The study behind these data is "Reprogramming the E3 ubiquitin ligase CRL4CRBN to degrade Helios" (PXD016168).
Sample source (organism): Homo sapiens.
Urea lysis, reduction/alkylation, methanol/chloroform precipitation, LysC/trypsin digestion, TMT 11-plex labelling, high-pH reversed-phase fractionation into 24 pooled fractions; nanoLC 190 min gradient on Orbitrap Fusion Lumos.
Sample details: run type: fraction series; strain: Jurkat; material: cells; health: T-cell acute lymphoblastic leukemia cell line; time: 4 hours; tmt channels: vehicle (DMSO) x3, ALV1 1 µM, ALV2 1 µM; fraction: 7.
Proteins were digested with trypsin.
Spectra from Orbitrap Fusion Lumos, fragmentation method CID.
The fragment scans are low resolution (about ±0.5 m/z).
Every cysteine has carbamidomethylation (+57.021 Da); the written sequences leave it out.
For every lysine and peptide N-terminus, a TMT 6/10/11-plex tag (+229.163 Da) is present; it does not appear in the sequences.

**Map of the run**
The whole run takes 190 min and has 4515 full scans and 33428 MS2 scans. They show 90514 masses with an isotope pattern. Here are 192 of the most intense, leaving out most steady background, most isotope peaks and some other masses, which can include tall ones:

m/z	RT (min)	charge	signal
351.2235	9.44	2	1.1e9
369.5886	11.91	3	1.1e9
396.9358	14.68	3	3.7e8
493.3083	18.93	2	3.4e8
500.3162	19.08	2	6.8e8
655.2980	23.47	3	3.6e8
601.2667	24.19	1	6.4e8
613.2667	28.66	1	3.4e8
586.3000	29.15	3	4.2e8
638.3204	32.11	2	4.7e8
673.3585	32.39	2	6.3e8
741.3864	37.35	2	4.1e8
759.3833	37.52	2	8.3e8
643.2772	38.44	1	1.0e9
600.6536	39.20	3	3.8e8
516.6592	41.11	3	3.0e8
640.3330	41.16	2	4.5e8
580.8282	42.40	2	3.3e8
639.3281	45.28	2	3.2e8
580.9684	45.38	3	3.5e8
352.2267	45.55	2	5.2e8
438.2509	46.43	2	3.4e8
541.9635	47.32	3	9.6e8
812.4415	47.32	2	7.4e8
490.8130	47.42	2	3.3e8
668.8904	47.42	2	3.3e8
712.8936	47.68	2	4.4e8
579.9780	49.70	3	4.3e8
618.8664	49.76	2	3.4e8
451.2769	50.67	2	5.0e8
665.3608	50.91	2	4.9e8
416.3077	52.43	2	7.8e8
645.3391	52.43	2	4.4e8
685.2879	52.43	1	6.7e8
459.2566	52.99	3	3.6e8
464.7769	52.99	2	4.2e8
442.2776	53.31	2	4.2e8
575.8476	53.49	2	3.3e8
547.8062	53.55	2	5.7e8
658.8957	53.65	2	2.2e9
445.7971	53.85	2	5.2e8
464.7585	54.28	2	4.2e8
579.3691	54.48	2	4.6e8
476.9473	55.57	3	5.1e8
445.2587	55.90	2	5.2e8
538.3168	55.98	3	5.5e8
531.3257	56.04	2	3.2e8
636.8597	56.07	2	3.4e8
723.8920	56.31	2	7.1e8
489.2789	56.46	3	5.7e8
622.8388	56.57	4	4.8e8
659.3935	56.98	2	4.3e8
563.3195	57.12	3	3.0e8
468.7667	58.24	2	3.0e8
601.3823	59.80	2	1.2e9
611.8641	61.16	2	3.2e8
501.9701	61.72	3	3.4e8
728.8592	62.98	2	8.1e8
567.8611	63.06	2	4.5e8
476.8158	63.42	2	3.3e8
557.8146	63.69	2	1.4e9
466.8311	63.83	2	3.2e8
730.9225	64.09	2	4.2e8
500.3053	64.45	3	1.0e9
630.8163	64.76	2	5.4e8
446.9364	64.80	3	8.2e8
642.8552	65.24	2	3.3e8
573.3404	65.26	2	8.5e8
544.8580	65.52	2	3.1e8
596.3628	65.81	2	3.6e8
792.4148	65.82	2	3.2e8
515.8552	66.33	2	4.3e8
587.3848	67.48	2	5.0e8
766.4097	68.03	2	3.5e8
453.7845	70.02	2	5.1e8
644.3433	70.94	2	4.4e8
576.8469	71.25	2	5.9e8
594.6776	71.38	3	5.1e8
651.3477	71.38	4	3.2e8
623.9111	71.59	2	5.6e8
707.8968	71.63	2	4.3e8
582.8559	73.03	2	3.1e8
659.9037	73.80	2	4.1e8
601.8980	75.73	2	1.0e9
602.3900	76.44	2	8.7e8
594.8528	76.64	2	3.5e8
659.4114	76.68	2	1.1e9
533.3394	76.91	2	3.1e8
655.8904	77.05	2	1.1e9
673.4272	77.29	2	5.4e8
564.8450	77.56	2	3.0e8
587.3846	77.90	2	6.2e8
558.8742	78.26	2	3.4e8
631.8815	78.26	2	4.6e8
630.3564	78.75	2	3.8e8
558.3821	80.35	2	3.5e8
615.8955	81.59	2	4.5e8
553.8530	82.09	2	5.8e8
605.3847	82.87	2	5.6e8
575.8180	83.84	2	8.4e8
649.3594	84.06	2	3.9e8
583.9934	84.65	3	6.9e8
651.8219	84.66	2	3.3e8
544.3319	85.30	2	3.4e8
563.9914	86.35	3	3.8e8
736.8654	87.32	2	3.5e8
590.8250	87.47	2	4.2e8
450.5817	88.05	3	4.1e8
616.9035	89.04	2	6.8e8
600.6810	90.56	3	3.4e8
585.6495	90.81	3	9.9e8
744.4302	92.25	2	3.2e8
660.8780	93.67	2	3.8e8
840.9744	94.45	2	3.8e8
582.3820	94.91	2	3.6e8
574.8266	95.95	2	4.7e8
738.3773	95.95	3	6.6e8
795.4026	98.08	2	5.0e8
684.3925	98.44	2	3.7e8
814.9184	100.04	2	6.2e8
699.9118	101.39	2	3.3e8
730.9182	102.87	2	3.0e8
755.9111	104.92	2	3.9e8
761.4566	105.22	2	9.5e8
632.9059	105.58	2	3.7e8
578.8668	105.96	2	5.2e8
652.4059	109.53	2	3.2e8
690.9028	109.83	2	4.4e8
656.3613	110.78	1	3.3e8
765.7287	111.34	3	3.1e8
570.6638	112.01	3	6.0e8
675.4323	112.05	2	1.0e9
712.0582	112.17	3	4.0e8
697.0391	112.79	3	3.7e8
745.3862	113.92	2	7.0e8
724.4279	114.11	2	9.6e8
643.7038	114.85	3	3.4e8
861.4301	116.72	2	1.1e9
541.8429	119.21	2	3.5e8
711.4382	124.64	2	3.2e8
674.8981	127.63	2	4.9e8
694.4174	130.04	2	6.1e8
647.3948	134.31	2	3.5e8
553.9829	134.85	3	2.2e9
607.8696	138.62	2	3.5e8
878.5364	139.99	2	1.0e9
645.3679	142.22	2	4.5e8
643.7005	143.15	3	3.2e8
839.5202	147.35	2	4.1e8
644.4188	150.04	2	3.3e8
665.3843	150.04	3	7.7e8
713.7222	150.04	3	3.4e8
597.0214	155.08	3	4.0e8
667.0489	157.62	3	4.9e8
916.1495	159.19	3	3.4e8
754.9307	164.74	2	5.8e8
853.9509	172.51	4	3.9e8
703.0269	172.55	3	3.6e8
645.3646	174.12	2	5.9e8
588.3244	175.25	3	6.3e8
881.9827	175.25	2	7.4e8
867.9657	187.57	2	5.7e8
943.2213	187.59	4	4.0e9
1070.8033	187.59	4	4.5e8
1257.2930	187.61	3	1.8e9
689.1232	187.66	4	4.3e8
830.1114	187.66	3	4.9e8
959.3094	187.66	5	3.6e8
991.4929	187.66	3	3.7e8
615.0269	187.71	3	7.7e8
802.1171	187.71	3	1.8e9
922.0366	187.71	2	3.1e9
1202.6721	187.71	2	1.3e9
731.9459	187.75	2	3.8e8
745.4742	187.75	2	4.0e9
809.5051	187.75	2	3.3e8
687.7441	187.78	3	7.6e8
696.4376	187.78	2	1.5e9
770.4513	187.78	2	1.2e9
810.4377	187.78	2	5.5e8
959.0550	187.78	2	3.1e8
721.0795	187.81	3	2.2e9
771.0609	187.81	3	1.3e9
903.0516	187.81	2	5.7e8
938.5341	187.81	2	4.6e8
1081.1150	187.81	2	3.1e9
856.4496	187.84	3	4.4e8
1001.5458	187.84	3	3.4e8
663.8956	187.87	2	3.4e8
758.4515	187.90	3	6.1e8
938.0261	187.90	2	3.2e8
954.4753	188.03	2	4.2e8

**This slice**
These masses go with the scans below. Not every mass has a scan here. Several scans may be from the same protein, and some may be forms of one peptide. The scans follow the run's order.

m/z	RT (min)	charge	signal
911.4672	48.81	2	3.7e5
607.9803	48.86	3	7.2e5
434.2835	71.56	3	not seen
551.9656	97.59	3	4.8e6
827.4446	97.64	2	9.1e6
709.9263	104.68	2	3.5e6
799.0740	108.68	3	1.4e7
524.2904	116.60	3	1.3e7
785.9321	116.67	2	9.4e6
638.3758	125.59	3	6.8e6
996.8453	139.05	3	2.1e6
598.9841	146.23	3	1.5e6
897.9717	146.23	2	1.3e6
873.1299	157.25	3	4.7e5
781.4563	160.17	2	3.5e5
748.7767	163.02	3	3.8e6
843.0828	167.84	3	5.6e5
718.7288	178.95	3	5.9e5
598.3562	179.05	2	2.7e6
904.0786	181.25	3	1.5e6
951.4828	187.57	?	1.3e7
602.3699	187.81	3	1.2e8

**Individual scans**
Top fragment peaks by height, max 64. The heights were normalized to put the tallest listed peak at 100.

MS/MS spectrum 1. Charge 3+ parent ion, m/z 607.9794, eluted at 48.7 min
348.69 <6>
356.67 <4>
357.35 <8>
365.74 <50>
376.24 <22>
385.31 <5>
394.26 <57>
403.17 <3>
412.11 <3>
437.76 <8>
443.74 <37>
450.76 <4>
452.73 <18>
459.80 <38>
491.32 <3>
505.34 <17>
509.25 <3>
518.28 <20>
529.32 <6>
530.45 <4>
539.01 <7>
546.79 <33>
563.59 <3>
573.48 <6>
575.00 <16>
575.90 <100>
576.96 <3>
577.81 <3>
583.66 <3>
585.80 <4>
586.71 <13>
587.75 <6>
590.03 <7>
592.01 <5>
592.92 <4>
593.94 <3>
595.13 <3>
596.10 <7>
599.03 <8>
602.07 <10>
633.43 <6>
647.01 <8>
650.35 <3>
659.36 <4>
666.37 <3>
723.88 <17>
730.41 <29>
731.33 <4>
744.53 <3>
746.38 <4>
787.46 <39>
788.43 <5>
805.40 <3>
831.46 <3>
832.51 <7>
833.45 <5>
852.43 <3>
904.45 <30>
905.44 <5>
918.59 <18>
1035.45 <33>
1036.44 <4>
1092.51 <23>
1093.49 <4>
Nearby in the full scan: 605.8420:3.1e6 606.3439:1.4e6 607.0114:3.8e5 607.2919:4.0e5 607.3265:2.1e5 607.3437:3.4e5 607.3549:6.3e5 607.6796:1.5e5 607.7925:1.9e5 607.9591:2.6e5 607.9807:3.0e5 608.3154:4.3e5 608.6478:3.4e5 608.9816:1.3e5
Rank 1: DVNCSVMGPQEK [very strong, 99%]
From: Dipeptidyl peptidase 1 (CTSC, P53634)
Assignments: 394.26 y5^2, 365.74 y4^2, 787.46 y5, 459.80 y6^2, 443.74 b6-18^2, 546.79 b8^2, 1035.45 b7, 904.45 b6, 730.41 y4, 1092.51 b8, 376.24 y1, 518.28 b7^2, 918.59 y6, 452.73 b6^2, 723.88 b11^2, 505.34 y2, 602.07 precursor-18^3, 633.43 y3, 905.44 b6+i, 659.36 b10^2, 1036.44 b7+i, 731.33 y4+i, 1093.49 b8+i, 805.40 b5

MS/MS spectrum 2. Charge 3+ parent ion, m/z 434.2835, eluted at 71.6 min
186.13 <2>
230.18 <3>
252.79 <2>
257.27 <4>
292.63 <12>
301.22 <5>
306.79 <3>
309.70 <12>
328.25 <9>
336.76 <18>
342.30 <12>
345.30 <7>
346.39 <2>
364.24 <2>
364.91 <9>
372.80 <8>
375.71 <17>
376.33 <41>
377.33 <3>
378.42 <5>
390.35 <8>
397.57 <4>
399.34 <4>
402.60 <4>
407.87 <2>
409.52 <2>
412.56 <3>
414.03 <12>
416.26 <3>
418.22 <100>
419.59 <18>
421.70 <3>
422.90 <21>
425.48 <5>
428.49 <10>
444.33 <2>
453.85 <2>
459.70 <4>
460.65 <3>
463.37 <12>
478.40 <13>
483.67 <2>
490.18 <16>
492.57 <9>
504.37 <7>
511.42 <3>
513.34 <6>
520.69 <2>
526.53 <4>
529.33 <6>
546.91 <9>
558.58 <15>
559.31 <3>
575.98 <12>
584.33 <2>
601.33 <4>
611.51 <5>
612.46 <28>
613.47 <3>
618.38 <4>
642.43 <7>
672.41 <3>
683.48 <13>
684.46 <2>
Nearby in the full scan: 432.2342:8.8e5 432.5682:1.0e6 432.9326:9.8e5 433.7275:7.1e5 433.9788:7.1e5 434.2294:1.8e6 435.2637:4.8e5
Rank 1: LIGVANQK [very strong, 99%]
From: HEAT repeat-containing protein 1 (HEATR1, Q9H583)
Assignments: 376.33 y1, 612.46 b4, 683.48 b5, 463.37 b7^2, 309.70 y3^2, 342.30 b5^2, 504.37 y2, 513.34 b3, 618.38 y3, 377.33 y1+i, 613.47 b4+i, 684.46 b5+i

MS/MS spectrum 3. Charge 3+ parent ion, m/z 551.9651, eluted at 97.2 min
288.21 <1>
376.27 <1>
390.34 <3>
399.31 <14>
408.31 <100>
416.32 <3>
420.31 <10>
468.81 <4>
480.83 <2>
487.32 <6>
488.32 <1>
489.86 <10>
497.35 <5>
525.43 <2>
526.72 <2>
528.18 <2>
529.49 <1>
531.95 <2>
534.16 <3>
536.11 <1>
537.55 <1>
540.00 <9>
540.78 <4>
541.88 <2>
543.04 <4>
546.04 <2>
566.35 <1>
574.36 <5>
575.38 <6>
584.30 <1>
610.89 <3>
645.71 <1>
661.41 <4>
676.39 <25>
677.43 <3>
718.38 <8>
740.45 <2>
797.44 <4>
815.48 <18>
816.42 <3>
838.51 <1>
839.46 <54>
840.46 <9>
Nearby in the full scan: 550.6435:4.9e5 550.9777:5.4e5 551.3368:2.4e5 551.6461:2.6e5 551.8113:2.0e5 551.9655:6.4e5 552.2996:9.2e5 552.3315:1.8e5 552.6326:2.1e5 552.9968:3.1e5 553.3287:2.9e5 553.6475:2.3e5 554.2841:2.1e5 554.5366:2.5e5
Rank 1: VFAEYPGSSAQLR [very strong, 99%]
From: HEAT repeat-containing protein 1 (HEATR1, Q9H583)
Assignments: 408.31 y8^2, 839.46 b5, 676.39 b4, 815.48 y8, 399.31 y8-18^2 or y3-17, 420.31 b5^2, 489.86 y9^2, 840.46 b5+i, 718.38 y7, 575.38 b9-18^2, 487.32 y4, 574.36 y5, 497.35 b7^2, 468.81 b6^2, 661.41 y6, 797.44 y8-18, 416.32 y3, 610.89 b10-18^2, 816.42 y8+i, 677.43 b4+i, 740.45 b12^2, 488.32 y4+i

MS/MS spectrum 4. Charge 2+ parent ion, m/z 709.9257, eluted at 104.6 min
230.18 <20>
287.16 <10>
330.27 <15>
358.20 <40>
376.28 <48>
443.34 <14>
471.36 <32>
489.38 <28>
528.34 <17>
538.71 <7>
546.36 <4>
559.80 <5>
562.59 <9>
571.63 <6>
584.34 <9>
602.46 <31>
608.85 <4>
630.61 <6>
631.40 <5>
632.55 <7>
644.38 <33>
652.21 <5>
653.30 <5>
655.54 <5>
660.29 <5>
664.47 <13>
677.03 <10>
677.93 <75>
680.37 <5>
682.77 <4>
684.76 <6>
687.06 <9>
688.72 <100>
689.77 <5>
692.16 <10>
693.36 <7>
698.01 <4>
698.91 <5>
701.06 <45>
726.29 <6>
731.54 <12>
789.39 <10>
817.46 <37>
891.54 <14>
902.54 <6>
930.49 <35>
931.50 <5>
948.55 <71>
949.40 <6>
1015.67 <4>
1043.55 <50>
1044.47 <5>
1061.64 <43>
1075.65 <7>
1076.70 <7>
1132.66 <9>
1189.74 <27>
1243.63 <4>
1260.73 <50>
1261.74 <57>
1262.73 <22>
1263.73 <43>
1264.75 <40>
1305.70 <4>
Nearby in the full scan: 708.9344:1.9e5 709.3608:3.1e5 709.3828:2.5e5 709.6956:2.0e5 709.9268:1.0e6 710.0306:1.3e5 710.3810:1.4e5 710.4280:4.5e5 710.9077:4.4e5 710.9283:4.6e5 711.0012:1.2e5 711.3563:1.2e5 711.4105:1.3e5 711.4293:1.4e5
Rank 1: GAIGCELLK [very strong, 99%]
From: Ubiquitin-like modifier-activating enzyme 1 (UBA1, P22314) (or a close relative)
Assignments: 948.55 y6, 1043.55 b8, 376.28 y1, 701.06 precursor-18^2, 1061.64 y7, 358.20 b2, 817.46 b6, 930.49 b7, 471.36 b3, 602.46 y3, 489.38 y2, 528.34 b4, 330.27 a2, 443.34 a3, 891.54 y5, 731.54 y4, 789.39 a6, 287.16 b1, 1132.66 y8, 949.40 y6+i, 902.54 a7, 660.29 a5, 1044.47 b8+i, 1015.67 a8

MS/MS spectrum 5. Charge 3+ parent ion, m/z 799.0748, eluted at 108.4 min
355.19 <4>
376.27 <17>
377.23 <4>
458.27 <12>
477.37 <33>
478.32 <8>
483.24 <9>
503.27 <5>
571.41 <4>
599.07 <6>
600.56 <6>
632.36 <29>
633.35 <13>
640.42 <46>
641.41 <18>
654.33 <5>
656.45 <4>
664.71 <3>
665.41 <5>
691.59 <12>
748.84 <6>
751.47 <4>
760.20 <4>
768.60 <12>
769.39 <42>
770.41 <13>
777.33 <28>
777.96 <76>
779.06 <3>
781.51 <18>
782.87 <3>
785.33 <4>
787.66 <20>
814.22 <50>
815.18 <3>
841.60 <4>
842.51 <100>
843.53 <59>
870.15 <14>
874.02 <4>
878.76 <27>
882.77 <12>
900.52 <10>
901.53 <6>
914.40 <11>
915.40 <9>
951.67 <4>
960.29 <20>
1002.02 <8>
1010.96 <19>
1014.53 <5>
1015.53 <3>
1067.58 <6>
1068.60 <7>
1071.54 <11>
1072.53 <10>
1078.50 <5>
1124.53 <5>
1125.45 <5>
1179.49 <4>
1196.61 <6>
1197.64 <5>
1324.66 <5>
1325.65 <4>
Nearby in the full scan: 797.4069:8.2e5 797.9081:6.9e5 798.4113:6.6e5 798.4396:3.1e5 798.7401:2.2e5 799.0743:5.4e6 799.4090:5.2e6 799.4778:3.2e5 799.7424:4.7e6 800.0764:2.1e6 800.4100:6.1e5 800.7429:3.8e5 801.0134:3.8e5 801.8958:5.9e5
Rank 1: CLEPLPQEQGNMEYTK [very strong, 99%]
From: HEAT repeat-containing protein 1 (HEATR1, Q9H583)
Assignments: 842.51 b5, 843.53 b5+i, 814.22 b12^2, 640.42 y3, 769.39 y4, 477.37 y2, 632.36 b3, 777.33 y11^2, 878.76 b13^2, 960.29 b14^2, 1010.96 b15^2, 641.41 y3+i, 376.27 y1, 633.35 b3+i, 770.41 y4+i, 882.77 y13^2, 691.59 b10^2, 768.60 y11-18^2, 1071.54 y7, 900.52 y5, 478.32 y2+i, 1067.58 b7, 1196.61 b8, 901.53 y5+i, 599.07 b8^2, 600.56 y8^2, 1324.66 b9, 1197.64 b8+i, 503.27 b2, 1014.53 y6, 751.47 y4-18, 1325.65 b9+i, 377.23 y1+i, 1015.53 y6+i

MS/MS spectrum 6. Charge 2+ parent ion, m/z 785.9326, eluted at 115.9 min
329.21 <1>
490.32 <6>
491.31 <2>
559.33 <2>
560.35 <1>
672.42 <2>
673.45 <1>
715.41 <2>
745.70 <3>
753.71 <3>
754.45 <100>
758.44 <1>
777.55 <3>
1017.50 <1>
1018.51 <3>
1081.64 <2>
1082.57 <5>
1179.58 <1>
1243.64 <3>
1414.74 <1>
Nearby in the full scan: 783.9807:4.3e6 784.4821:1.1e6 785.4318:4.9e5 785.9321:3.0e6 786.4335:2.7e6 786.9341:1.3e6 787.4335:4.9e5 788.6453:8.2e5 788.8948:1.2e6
Rank 1: VTELFM[Oxidation]DNK [strong, 90%]
From: Kinesin-like protein KIF11 (KIF11, P52732)
Assignments: 490.32 y2, 491.31 y2+i, 1081.64 b7, 559.33 b3, 672.42 b4, 329.21 b1

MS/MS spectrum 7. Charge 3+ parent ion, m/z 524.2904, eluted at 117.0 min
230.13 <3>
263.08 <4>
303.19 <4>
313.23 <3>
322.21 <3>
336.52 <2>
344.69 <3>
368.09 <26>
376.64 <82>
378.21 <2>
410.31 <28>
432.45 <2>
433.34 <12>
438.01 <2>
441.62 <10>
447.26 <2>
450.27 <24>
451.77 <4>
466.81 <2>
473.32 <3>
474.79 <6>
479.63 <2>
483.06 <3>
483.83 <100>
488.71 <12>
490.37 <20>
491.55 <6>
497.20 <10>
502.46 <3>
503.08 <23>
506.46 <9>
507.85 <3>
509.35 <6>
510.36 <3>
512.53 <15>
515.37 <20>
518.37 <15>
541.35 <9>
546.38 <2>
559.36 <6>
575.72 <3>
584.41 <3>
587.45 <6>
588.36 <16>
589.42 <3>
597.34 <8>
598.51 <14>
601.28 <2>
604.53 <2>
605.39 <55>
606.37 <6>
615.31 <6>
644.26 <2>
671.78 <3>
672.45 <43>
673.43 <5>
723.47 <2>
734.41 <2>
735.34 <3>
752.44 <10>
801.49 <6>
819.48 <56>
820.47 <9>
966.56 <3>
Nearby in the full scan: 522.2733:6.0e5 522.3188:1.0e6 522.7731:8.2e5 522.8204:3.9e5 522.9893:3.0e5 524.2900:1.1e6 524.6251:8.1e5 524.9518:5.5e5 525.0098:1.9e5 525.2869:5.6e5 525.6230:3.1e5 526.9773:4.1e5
The same neutral mass as scan 6, in a different charge state. The peaks in common include scan 6's b3, b4 and y2.
Rank 1: VTELFM[Oxidation]DNK [very strong, 99%]
From: Kinesin-like protein KIF11 (KIF11, P52732)
Assignments: 483.83 b6^2, 376.64 y4^2, 819.48 b5, 605.39 y3, 672.45 b4, 410.31 b5^2, 450.27 y5^2, 490.37 y2, 588.36 y3-17, 518.37 precursor-18^3, 598.51 b8^2, 752.44 y4, 541.35 b7^2 or b3-18, 820.47 b5+i, 491.55 y2+i, 587.45 y3-18, 801.49 b5-18, 559.36 b3, 606.37 y3+i, 673.43 b4+i, 303.19 y3^2, 966.56 b6, 473.32 y2-17

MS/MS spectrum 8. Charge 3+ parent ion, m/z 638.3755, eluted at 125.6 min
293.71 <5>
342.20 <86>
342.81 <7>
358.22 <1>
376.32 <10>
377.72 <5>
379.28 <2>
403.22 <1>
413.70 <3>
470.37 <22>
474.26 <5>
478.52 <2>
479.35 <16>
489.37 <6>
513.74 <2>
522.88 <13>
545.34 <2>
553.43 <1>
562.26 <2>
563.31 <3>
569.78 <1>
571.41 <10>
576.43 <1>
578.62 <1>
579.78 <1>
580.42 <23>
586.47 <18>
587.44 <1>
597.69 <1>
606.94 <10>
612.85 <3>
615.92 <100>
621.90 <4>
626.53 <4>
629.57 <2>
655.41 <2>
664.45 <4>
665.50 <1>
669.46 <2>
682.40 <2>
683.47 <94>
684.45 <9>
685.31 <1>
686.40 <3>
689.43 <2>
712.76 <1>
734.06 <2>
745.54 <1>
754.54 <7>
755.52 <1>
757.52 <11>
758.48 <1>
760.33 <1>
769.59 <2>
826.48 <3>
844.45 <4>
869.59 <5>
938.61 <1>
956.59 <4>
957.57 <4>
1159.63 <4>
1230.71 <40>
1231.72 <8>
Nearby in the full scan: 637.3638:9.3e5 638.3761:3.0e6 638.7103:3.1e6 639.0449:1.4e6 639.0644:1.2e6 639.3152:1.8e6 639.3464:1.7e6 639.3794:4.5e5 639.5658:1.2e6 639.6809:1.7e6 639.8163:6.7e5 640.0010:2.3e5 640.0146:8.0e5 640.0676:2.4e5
Rank 1: QAGSLASLSDAPPLK [very strong, 99%]
From: Centrosomal protein 43 (CEP43, O95684)
Assignments: 615.92 b11^2, 683.47 y4, 342.20 y4^2, 1230.71 b11, 580.42 b10^2, 586.47 y3, 522.88 b9^2, 757.52 b6, 376.32 y1, 571.41 b10-18^2, 606.94 b11-18^2, 684.45 y4+i, 1231.72 b11+i, 754.54 y5, 489.37 y2, 293.71 y3^2, 377.72 y5^2, 869.59 y6, 664.45 b12^2, 957.57 b8, 844.45 b7, 956.59 y7, 1159.63 b10, 686.40 b5, 826.48 b7-18, 413.70 b7-18^2, 587.44 y3+i, 755.52 y5+i, 758.48 b6+i

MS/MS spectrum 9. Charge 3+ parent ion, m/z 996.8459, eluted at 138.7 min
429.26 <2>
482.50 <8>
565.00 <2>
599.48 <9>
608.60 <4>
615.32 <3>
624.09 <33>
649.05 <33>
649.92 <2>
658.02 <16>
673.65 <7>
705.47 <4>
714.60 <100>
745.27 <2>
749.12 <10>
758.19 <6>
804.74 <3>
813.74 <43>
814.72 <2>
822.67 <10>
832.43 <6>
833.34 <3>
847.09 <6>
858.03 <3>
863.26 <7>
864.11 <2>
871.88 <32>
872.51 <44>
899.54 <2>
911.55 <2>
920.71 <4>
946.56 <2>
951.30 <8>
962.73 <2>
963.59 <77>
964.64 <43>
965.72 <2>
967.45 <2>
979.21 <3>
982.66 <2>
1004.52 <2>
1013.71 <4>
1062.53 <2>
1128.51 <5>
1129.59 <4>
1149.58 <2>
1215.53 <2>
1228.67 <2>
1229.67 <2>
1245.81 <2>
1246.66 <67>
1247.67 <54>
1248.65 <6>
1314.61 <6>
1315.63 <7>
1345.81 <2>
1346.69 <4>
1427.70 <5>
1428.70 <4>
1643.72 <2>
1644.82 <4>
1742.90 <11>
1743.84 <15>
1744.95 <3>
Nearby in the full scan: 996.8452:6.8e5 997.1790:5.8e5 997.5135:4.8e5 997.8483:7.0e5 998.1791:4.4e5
Rank 1: PGSNCSPAQSVLSEVPSVPTNGM[Oxidation]AK [strong, 90%]
From: Ubiquitin-like modifier-activating enzyme 1 (UBA1, P22314)
Assignments: 714.60 b12^2, 963.59 y7, 1246.66 y10, 1247.67 y10+i, 964.64 y7+i, 813.74 b14-18^2, 624.09 y10^2, 871.88 b15^2, 658.02 b11^2, 1742.90 b15, 749.12 b13-18^2, 822.67 b14^2, 599.48 b10-18^2, 482.50 y7^2, 673.65 y11^2, 1314.61 b11, 758.19 b13^2, 832.43 b6, 1128.51 b9, 1427.70 b12, 705.47 b12-18^2, 1428.70 b12+i, 920.71 b16^2, 1129.59 b9+i, 1013.71 b18^2, 833.34 b6+i, 1643.72 b14, 1345.81 y11, 946.56 y7-17, 1215.53 b10, 1149.58 y9, 745.27 b5, 1062.53 y8

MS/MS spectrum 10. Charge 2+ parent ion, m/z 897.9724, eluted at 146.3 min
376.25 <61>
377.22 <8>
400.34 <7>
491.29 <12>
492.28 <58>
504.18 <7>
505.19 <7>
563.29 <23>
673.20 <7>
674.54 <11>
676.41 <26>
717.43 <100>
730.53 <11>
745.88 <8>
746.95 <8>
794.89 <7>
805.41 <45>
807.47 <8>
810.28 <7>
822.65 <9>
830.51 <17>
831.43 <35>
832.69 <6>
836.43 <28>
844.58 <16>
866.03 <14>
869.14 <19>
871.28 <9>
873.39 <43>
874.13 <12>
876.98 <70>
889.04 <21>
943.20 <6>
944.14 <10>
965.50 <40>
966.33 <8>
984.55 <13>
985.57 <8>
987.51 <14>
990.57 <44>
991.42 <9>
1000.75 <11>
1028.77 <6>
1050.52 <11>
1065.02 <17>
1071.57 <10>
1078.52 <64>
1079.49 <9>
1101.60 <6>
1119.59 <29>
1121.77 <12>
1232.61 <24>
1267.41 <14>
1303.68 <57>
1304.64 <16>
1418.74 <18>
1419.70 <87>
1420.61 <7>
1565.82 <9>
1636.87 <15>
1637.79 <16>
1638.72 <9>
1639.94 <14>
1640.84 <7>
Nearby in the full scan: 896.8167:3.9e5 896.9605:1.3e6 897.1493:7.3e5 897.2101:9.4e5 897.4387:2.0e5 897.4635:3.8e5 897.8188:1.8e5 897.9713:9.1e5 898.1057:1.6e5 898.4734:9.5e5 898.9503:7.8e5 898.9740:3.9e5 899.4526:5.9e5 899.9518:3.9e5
Rank 1: FDALECLPEDK [very strong, 99%]
From: Ubiquitin-like modifier-activating enzyme 1 (UBA1, P22314)
Assignments: 717.43 y4, 1419.70 b10, 1078.52 b7, 376.25 y1, 492.28 b2, 1303.68 y9, 805.41 b5, 990.57 y6, 965.50 b6, 1119.59 y7, 676.41 b4, 1232.61 y8, 563.29 b3, 889.04 precursor-18^2, 1418.74 y10, 830.51 y5, 491.29 y2, 1050.52 a7, 1079.49 b7+i, 991.42 y6+i, 377.22 b1, 966.33 b6+i, 1420.61 b10+i, 1101.60 y7-18

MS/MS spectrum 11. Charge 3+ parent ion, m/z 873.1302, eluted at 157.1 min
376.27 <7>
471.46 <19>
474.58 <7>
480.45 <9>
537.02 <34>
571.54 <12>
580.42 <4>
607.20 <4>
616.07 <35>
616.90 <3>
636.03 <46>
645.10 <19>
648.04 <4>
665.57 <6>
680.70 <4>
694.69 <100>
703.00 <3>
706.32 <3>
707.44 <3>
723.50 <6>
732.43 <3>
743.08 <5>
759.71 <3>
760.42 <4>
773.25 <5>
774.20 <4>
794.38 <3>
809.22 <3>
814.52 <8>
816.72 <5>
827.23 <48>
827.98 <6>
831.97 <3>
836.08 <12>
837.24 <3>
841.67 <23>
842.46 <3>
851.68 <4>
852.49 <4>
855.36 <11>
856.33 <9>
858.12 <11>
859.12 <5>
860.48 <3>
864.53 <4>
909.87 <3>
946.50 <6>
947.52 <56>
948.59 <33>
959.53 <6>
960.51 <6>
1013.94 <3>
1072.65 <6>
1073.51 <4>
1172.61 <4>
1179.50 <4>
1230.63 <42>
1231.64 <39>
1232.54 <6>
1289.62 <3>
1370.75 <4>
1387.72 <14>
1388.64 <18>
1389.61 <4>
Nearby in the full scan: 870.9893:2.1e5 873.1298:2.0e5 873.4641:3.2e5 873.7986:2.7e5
Rank 1: CSPAQSVLSEVPSVPTNGMAK [strong, 90%]
From: Ubiquitin-like modifier-activating enzyme 1 (UBA1, P22314)
Assignments: 694.69 b11^2, 947.52 y7, 827.23 b14-18^2, 636.03 b10-18^2, 1230.63 y10, 1231.64 y10+i, 616.07 y10^2, 537.02 b8^2, 948.59 y7+i, 645.10 b10^2, 1387.72 b11, 836.08 b14^2, 480.45 b7^2, 376.27 y1, 665.57 y11^2, 1072.65 b8, 959.53 b7, 1073.51 b8+i, 732.43 y5-17, 860.48 b6

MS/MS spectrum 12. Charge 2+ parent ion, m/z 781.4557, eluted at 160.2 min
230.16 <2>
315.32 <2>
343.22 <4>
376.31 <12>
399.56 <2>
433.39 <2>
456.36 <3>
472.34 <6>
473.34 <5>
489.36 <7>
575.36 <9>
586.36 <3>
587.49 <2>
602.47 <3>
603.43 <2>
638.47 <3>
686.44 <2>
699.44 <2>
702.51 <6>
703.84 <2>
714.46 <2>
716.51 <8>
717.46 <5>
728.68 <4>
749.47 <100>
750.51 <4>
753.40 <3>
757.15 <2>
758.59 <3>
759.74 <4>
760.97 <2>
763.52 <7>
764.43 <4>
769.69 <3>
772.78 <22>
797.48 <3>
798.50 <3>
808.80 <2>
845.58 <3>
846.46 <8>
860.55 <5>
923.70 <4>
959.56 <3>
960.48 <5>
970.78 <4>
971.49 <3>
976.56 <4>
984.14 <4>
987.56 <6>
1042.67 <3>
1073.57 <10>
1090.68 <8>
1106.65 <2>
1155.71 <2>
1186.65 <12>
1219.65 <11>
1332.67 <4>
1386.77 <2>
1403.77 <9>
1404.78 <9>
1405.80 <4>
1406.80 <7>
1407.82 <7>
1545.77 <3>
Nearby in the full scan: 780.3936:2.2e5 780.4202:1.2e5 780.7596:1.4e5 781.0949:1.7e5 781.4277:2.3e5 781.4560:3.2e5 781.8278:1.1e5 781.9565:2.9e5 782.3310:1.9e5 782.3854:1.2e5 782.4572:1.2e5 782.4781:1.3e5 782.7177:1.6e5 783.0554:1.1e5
Rank 1: LENMENLLK [very strong, 99%]
From: Zinc finger protein 777 (ZNF777, Q9ULD5)
Assignments: 772.78 precursor-18^2, 1186.65 b8, 376.31 y1, 1219.65 y8, 1073.57 b7, 1090.68 y7, 846.46 b5, 716.51 y4, 489.36 y2, 960.48 b6, 343.22 b1, 976.56 y6, 959.56 y6-17, 586.36 b3, 845.58 y5, 602.47 y3, 315.32 a1

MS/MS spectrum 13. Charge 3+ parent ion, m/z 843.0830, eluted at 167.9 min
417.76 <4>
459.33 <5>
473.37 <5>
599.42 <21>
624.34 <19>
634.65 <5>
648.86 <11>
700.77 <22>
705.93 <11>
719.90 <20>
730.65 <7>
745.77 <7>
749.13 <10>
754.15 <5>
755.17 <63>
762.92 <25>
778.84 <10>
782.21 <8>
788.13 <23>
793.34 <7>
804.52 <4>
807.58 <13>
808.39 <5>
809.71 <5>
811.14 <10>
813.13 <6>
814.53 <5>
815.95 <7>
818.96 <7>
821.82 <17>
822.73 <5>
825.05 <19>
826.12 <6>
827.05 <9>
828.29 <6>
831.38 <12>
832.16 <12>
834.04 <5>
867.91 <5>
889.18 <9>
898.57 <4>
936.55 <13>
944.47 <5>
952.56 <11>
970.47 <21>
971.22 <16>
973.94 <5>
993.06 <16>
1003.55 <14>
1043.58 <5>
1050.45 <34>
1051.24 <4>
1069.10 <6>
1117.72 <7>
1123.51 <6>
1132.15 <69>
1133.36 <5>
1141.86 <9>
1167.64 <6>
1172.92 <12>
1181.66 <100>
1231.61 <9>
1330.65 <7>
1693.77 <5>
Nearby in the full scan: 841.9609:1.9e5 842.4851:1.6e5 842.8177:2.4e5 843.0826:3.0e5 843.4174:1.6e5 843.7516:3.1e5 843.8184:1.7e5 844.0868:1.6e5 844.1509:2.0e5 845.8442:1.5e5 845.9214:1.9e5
Rank 1: CPHPLTFDVNNPLHLDYVM[Oxidation] [very strong, 99%]
From: Ubiquitin-like modifier-activating enzyme 1 (UBA1, P22314)
Assignments: 1181.66 b18^2, 1132.15 b17^2, 755.17 b17^3, 1050.45 b16^2, 762.92 b11^2, 788.13 y13-18^2 or b18^3, 700.77 b16^3, 599.42 b8^2, 624.34 b3, 993.06 b15^2, 1003.55 y8, 936.55 b14^2, 705.93 b10^2, 952.56 y16^2, 648.86 b9^2, 1231.61 y10, 1117.72 y9, 793.34 y6, 1330.65 y11, 867.91 b13^2, 1693.77 y14, 459.33 a2, 417.76 b5^2

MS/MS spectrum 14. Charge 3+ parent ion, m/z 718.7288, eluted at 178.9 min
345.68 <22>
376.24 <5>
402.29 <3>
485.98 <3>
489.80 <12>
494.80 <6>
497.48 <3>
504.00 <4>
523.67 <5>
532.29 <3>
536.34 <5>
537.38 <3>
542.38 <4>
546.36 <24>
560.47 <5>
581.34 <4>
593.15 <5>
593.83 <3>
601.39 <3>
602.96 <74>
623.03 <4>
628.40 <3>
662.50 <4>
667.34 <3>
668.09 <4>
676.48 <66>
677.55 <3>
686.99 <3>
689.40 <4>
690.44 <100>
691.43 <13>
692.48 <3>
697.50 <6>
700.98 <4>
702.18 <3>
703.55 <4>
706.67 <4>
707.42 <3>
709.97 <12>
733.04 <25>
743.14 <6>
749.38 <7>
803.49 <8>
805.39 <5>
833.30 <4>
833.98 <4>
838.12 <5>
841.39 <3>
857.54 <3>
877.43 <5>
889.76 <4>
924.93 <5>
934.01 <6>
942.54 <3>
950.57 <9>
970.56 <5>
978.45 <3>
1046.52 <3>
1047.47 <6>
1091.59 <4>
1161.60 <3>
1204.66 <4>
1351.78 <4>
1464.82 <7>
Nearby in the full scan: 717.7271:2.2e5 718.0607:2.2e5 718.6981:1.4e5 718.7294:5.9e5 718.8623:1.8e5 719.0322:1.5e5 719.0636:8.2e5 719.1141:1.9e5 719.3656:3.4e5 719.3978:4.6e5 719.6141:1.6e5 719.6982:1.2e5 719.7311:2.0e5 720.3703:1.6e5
Rank 1: IADTSNM[Oxidation]LLFIPGCK [very strong, 99%]
From: Sister chromatid cohesion protein DCC1 (DSCC1, Q9BVC3)
Assignments: 690.44 y4, 602.96 b9^2, 676.48 b10^2, 733.04 b11^2, 546.36 b8^2, 345.68 y4^2, 691.43 y4+i, 489.80 b7^2, 950.57 y6, 803.49 y5, 1464.82 b11, 376.24 y1, 536.34 y2, 689.40 a5, 662.50 y9^2, 1351.78 b10, 1204.66 b9, 1091.59 b8, 978.45 b7, 402.29 y5^2, 532.29 y7^2

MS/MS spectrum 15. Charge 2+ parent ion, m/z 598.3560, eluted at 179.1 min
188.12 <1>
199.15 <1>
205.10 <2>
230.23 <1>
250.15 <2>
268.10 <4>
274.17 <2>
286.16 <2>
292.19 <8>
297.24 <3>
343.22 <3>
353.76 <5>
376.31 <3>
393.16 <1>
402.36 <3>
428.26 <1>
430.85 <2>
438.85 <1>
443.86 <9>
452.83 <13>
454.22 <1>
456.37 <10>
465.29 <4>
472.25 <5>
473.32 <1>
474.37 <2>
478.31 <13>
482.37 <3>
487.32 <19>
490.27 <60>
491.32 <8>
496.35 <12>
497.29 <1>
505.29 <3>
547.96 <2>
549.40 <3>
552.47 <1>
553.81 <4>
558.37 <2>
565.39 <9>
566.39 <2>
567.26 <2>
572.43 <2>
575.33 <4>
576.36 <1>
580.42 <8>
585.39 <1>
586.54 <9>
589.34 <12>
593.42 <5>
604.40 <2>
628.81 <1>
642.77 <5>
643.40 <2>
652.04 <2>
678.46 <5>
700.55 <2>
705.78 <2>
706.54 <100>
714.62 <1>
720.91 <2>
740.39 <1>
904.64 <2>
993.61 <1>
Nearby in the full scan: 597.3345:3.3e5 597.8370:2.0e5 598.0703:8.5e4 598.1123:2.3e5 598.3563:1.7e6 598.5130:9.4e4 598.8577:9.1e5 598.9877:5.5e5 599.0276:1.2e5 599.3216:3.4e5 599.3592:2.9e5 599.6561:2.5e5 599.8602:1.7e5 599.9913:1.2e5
Rank 1: ILHLPTSW [very strong, 99%]
From: Dipeptidyl peptidase 1 (CTSC, P53634)
Assignments: 706.54 b4, 490.27 y4, 487.32 b7-18^2, 452.83 b6^2, 589.34 precursor-18^2, 496.35 b7^2, 456.37 b2, 565.39 a3, 443.86 b6-18^2, 491.32 y4+i, 292.19 y2, 593.42 b3, 472.25 y4-18, 678.46 a4, 353.76 b4^2, 575.33 b3-18, 343.22 b1, 576.36 b3-18+i, 473.32 y4-18+i

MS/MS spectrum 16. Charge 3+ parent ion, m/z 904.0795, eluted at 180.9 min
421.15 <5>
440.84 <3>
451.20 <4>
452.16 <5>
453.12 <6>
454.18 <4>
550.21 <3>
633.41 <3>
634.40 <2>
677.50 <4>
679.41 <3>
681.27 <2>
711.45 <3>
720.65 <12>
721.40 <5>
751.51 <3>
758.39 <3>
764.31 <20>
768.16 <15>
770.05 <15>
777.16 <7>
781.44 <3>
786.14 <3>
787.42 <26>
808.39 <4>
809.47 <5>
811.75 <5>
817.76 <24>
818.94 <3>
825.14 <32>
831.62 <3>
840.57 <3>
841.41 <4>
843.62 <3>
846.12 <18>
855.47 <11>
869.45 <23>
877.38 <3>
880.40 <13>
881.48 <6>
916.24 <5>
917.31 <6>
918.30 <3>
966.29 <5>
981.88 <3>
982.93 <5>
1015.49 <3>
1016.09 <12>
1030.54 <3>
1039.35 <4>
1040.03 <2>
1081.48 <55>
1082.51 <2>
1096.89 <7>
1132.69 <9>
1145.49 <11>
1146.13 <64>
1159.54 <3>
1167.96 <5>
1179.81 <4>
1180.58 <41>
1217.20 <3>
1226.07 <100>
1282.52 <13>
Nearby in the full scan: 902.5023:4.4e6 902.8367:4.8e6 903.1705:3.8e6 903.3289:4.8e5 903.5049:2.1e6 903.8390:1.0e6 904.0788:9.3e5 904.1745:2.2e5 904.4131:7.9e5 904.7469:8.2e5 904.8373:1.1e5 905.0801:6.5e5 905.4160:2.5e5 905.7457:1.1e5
Rank 1: CQYQAPDMDTLQIHVMECIE [very strong, 99%]
From: NF-kappa-B essential modulator (IKBKG, Q9Y6K9)
Assignments: 1081.48 b16^2, 768.16 b11-18^2, 880.40 b5, 1282.52 b19^2, 720.65 b10^2, 1145.49 b17^2, 917.31 y7, 881.48 b5+i, 421.15 y3, 809.47 b4, 550.21 y4, 1030.54 y8, 918.30 y7+i

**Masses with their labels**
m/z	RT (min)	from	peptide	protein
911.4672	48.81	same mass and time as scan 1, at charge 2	DVNCSVMGPQEK	CTSC
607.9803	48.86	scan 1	DVNCSVMGPQEK	CTSC
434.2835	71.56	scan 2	LIGVANQK	HEATR1
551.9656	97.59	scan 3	VFAEYPGSSAQLR	HEATR1
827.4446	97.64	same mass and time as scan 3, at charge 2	VFAEYPGSSAQLR	HEATR1
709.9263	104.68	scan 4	GAIGCELLK	UBA1 (or a close relative)
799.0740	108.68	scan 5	CLEPLPQEQGNMEYTK	HEATR1
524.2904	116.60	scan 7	VTELFM[Oxidation]DNK	KIF11
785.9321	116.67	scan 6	VTELFM[Oxidation]DNK	KIF11
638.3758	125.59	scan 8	QAGSLASLSDAPPLK	CEP43
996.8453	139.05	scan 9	PGSNCSPAQSVLSEVPSVPTNGM[Oxidation]AK	UBA1
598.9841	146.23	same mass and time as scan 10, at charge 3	FDALECLPEDK	UBA1
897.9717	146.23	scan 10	FDALECLPEDK	UBA1
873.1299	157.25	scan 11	CSPAQSVLSEVPSVPTNGMAK	UBA1
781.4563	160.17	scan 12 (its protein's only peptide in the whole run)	LENMENLLK	ZNF777 (rests on one peptide)
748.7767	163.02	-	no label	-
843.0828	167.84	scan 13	CPHPLTFDVNNPLHLDYVM[Oxidation]	UBA1
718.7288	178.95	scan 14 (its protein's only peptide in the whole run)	IADTSNM[Oxidation]LLFIPGCK	DSCC1 (rests on one peptide)
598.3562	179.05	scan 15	ILHLPTSW	CTSC
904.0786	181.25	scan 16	CQYQAPDMDTLQIHVMECIE	IKBKG
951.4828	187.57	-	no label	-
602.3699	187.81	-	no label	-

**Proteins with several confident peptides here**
- Scans 1 and 15: 2 peptides of Dipeptidyl peptidase 1 (CTSC, P53634). These scans cover residues 51-62 and 228-235 of its 463 residues.
- Scans 2, 3 and 5: 3 peptides of HEAT repeat-containing protein 1 (HEATR1, Q9H583). These scans cover residues 202-214, 656-663 and 1237-1252 of its 2144 residues.
- Scans 4, 9, 10, 11 and 13: 5 peptides of Ubiquitin-like modifier-activating enzyme 1 (UBA1, P22314). These scans cover residues 19-43, 426-436, 477-485 and 748-766 of its 1058 residues. 1 of the peptides could also come from a close relative.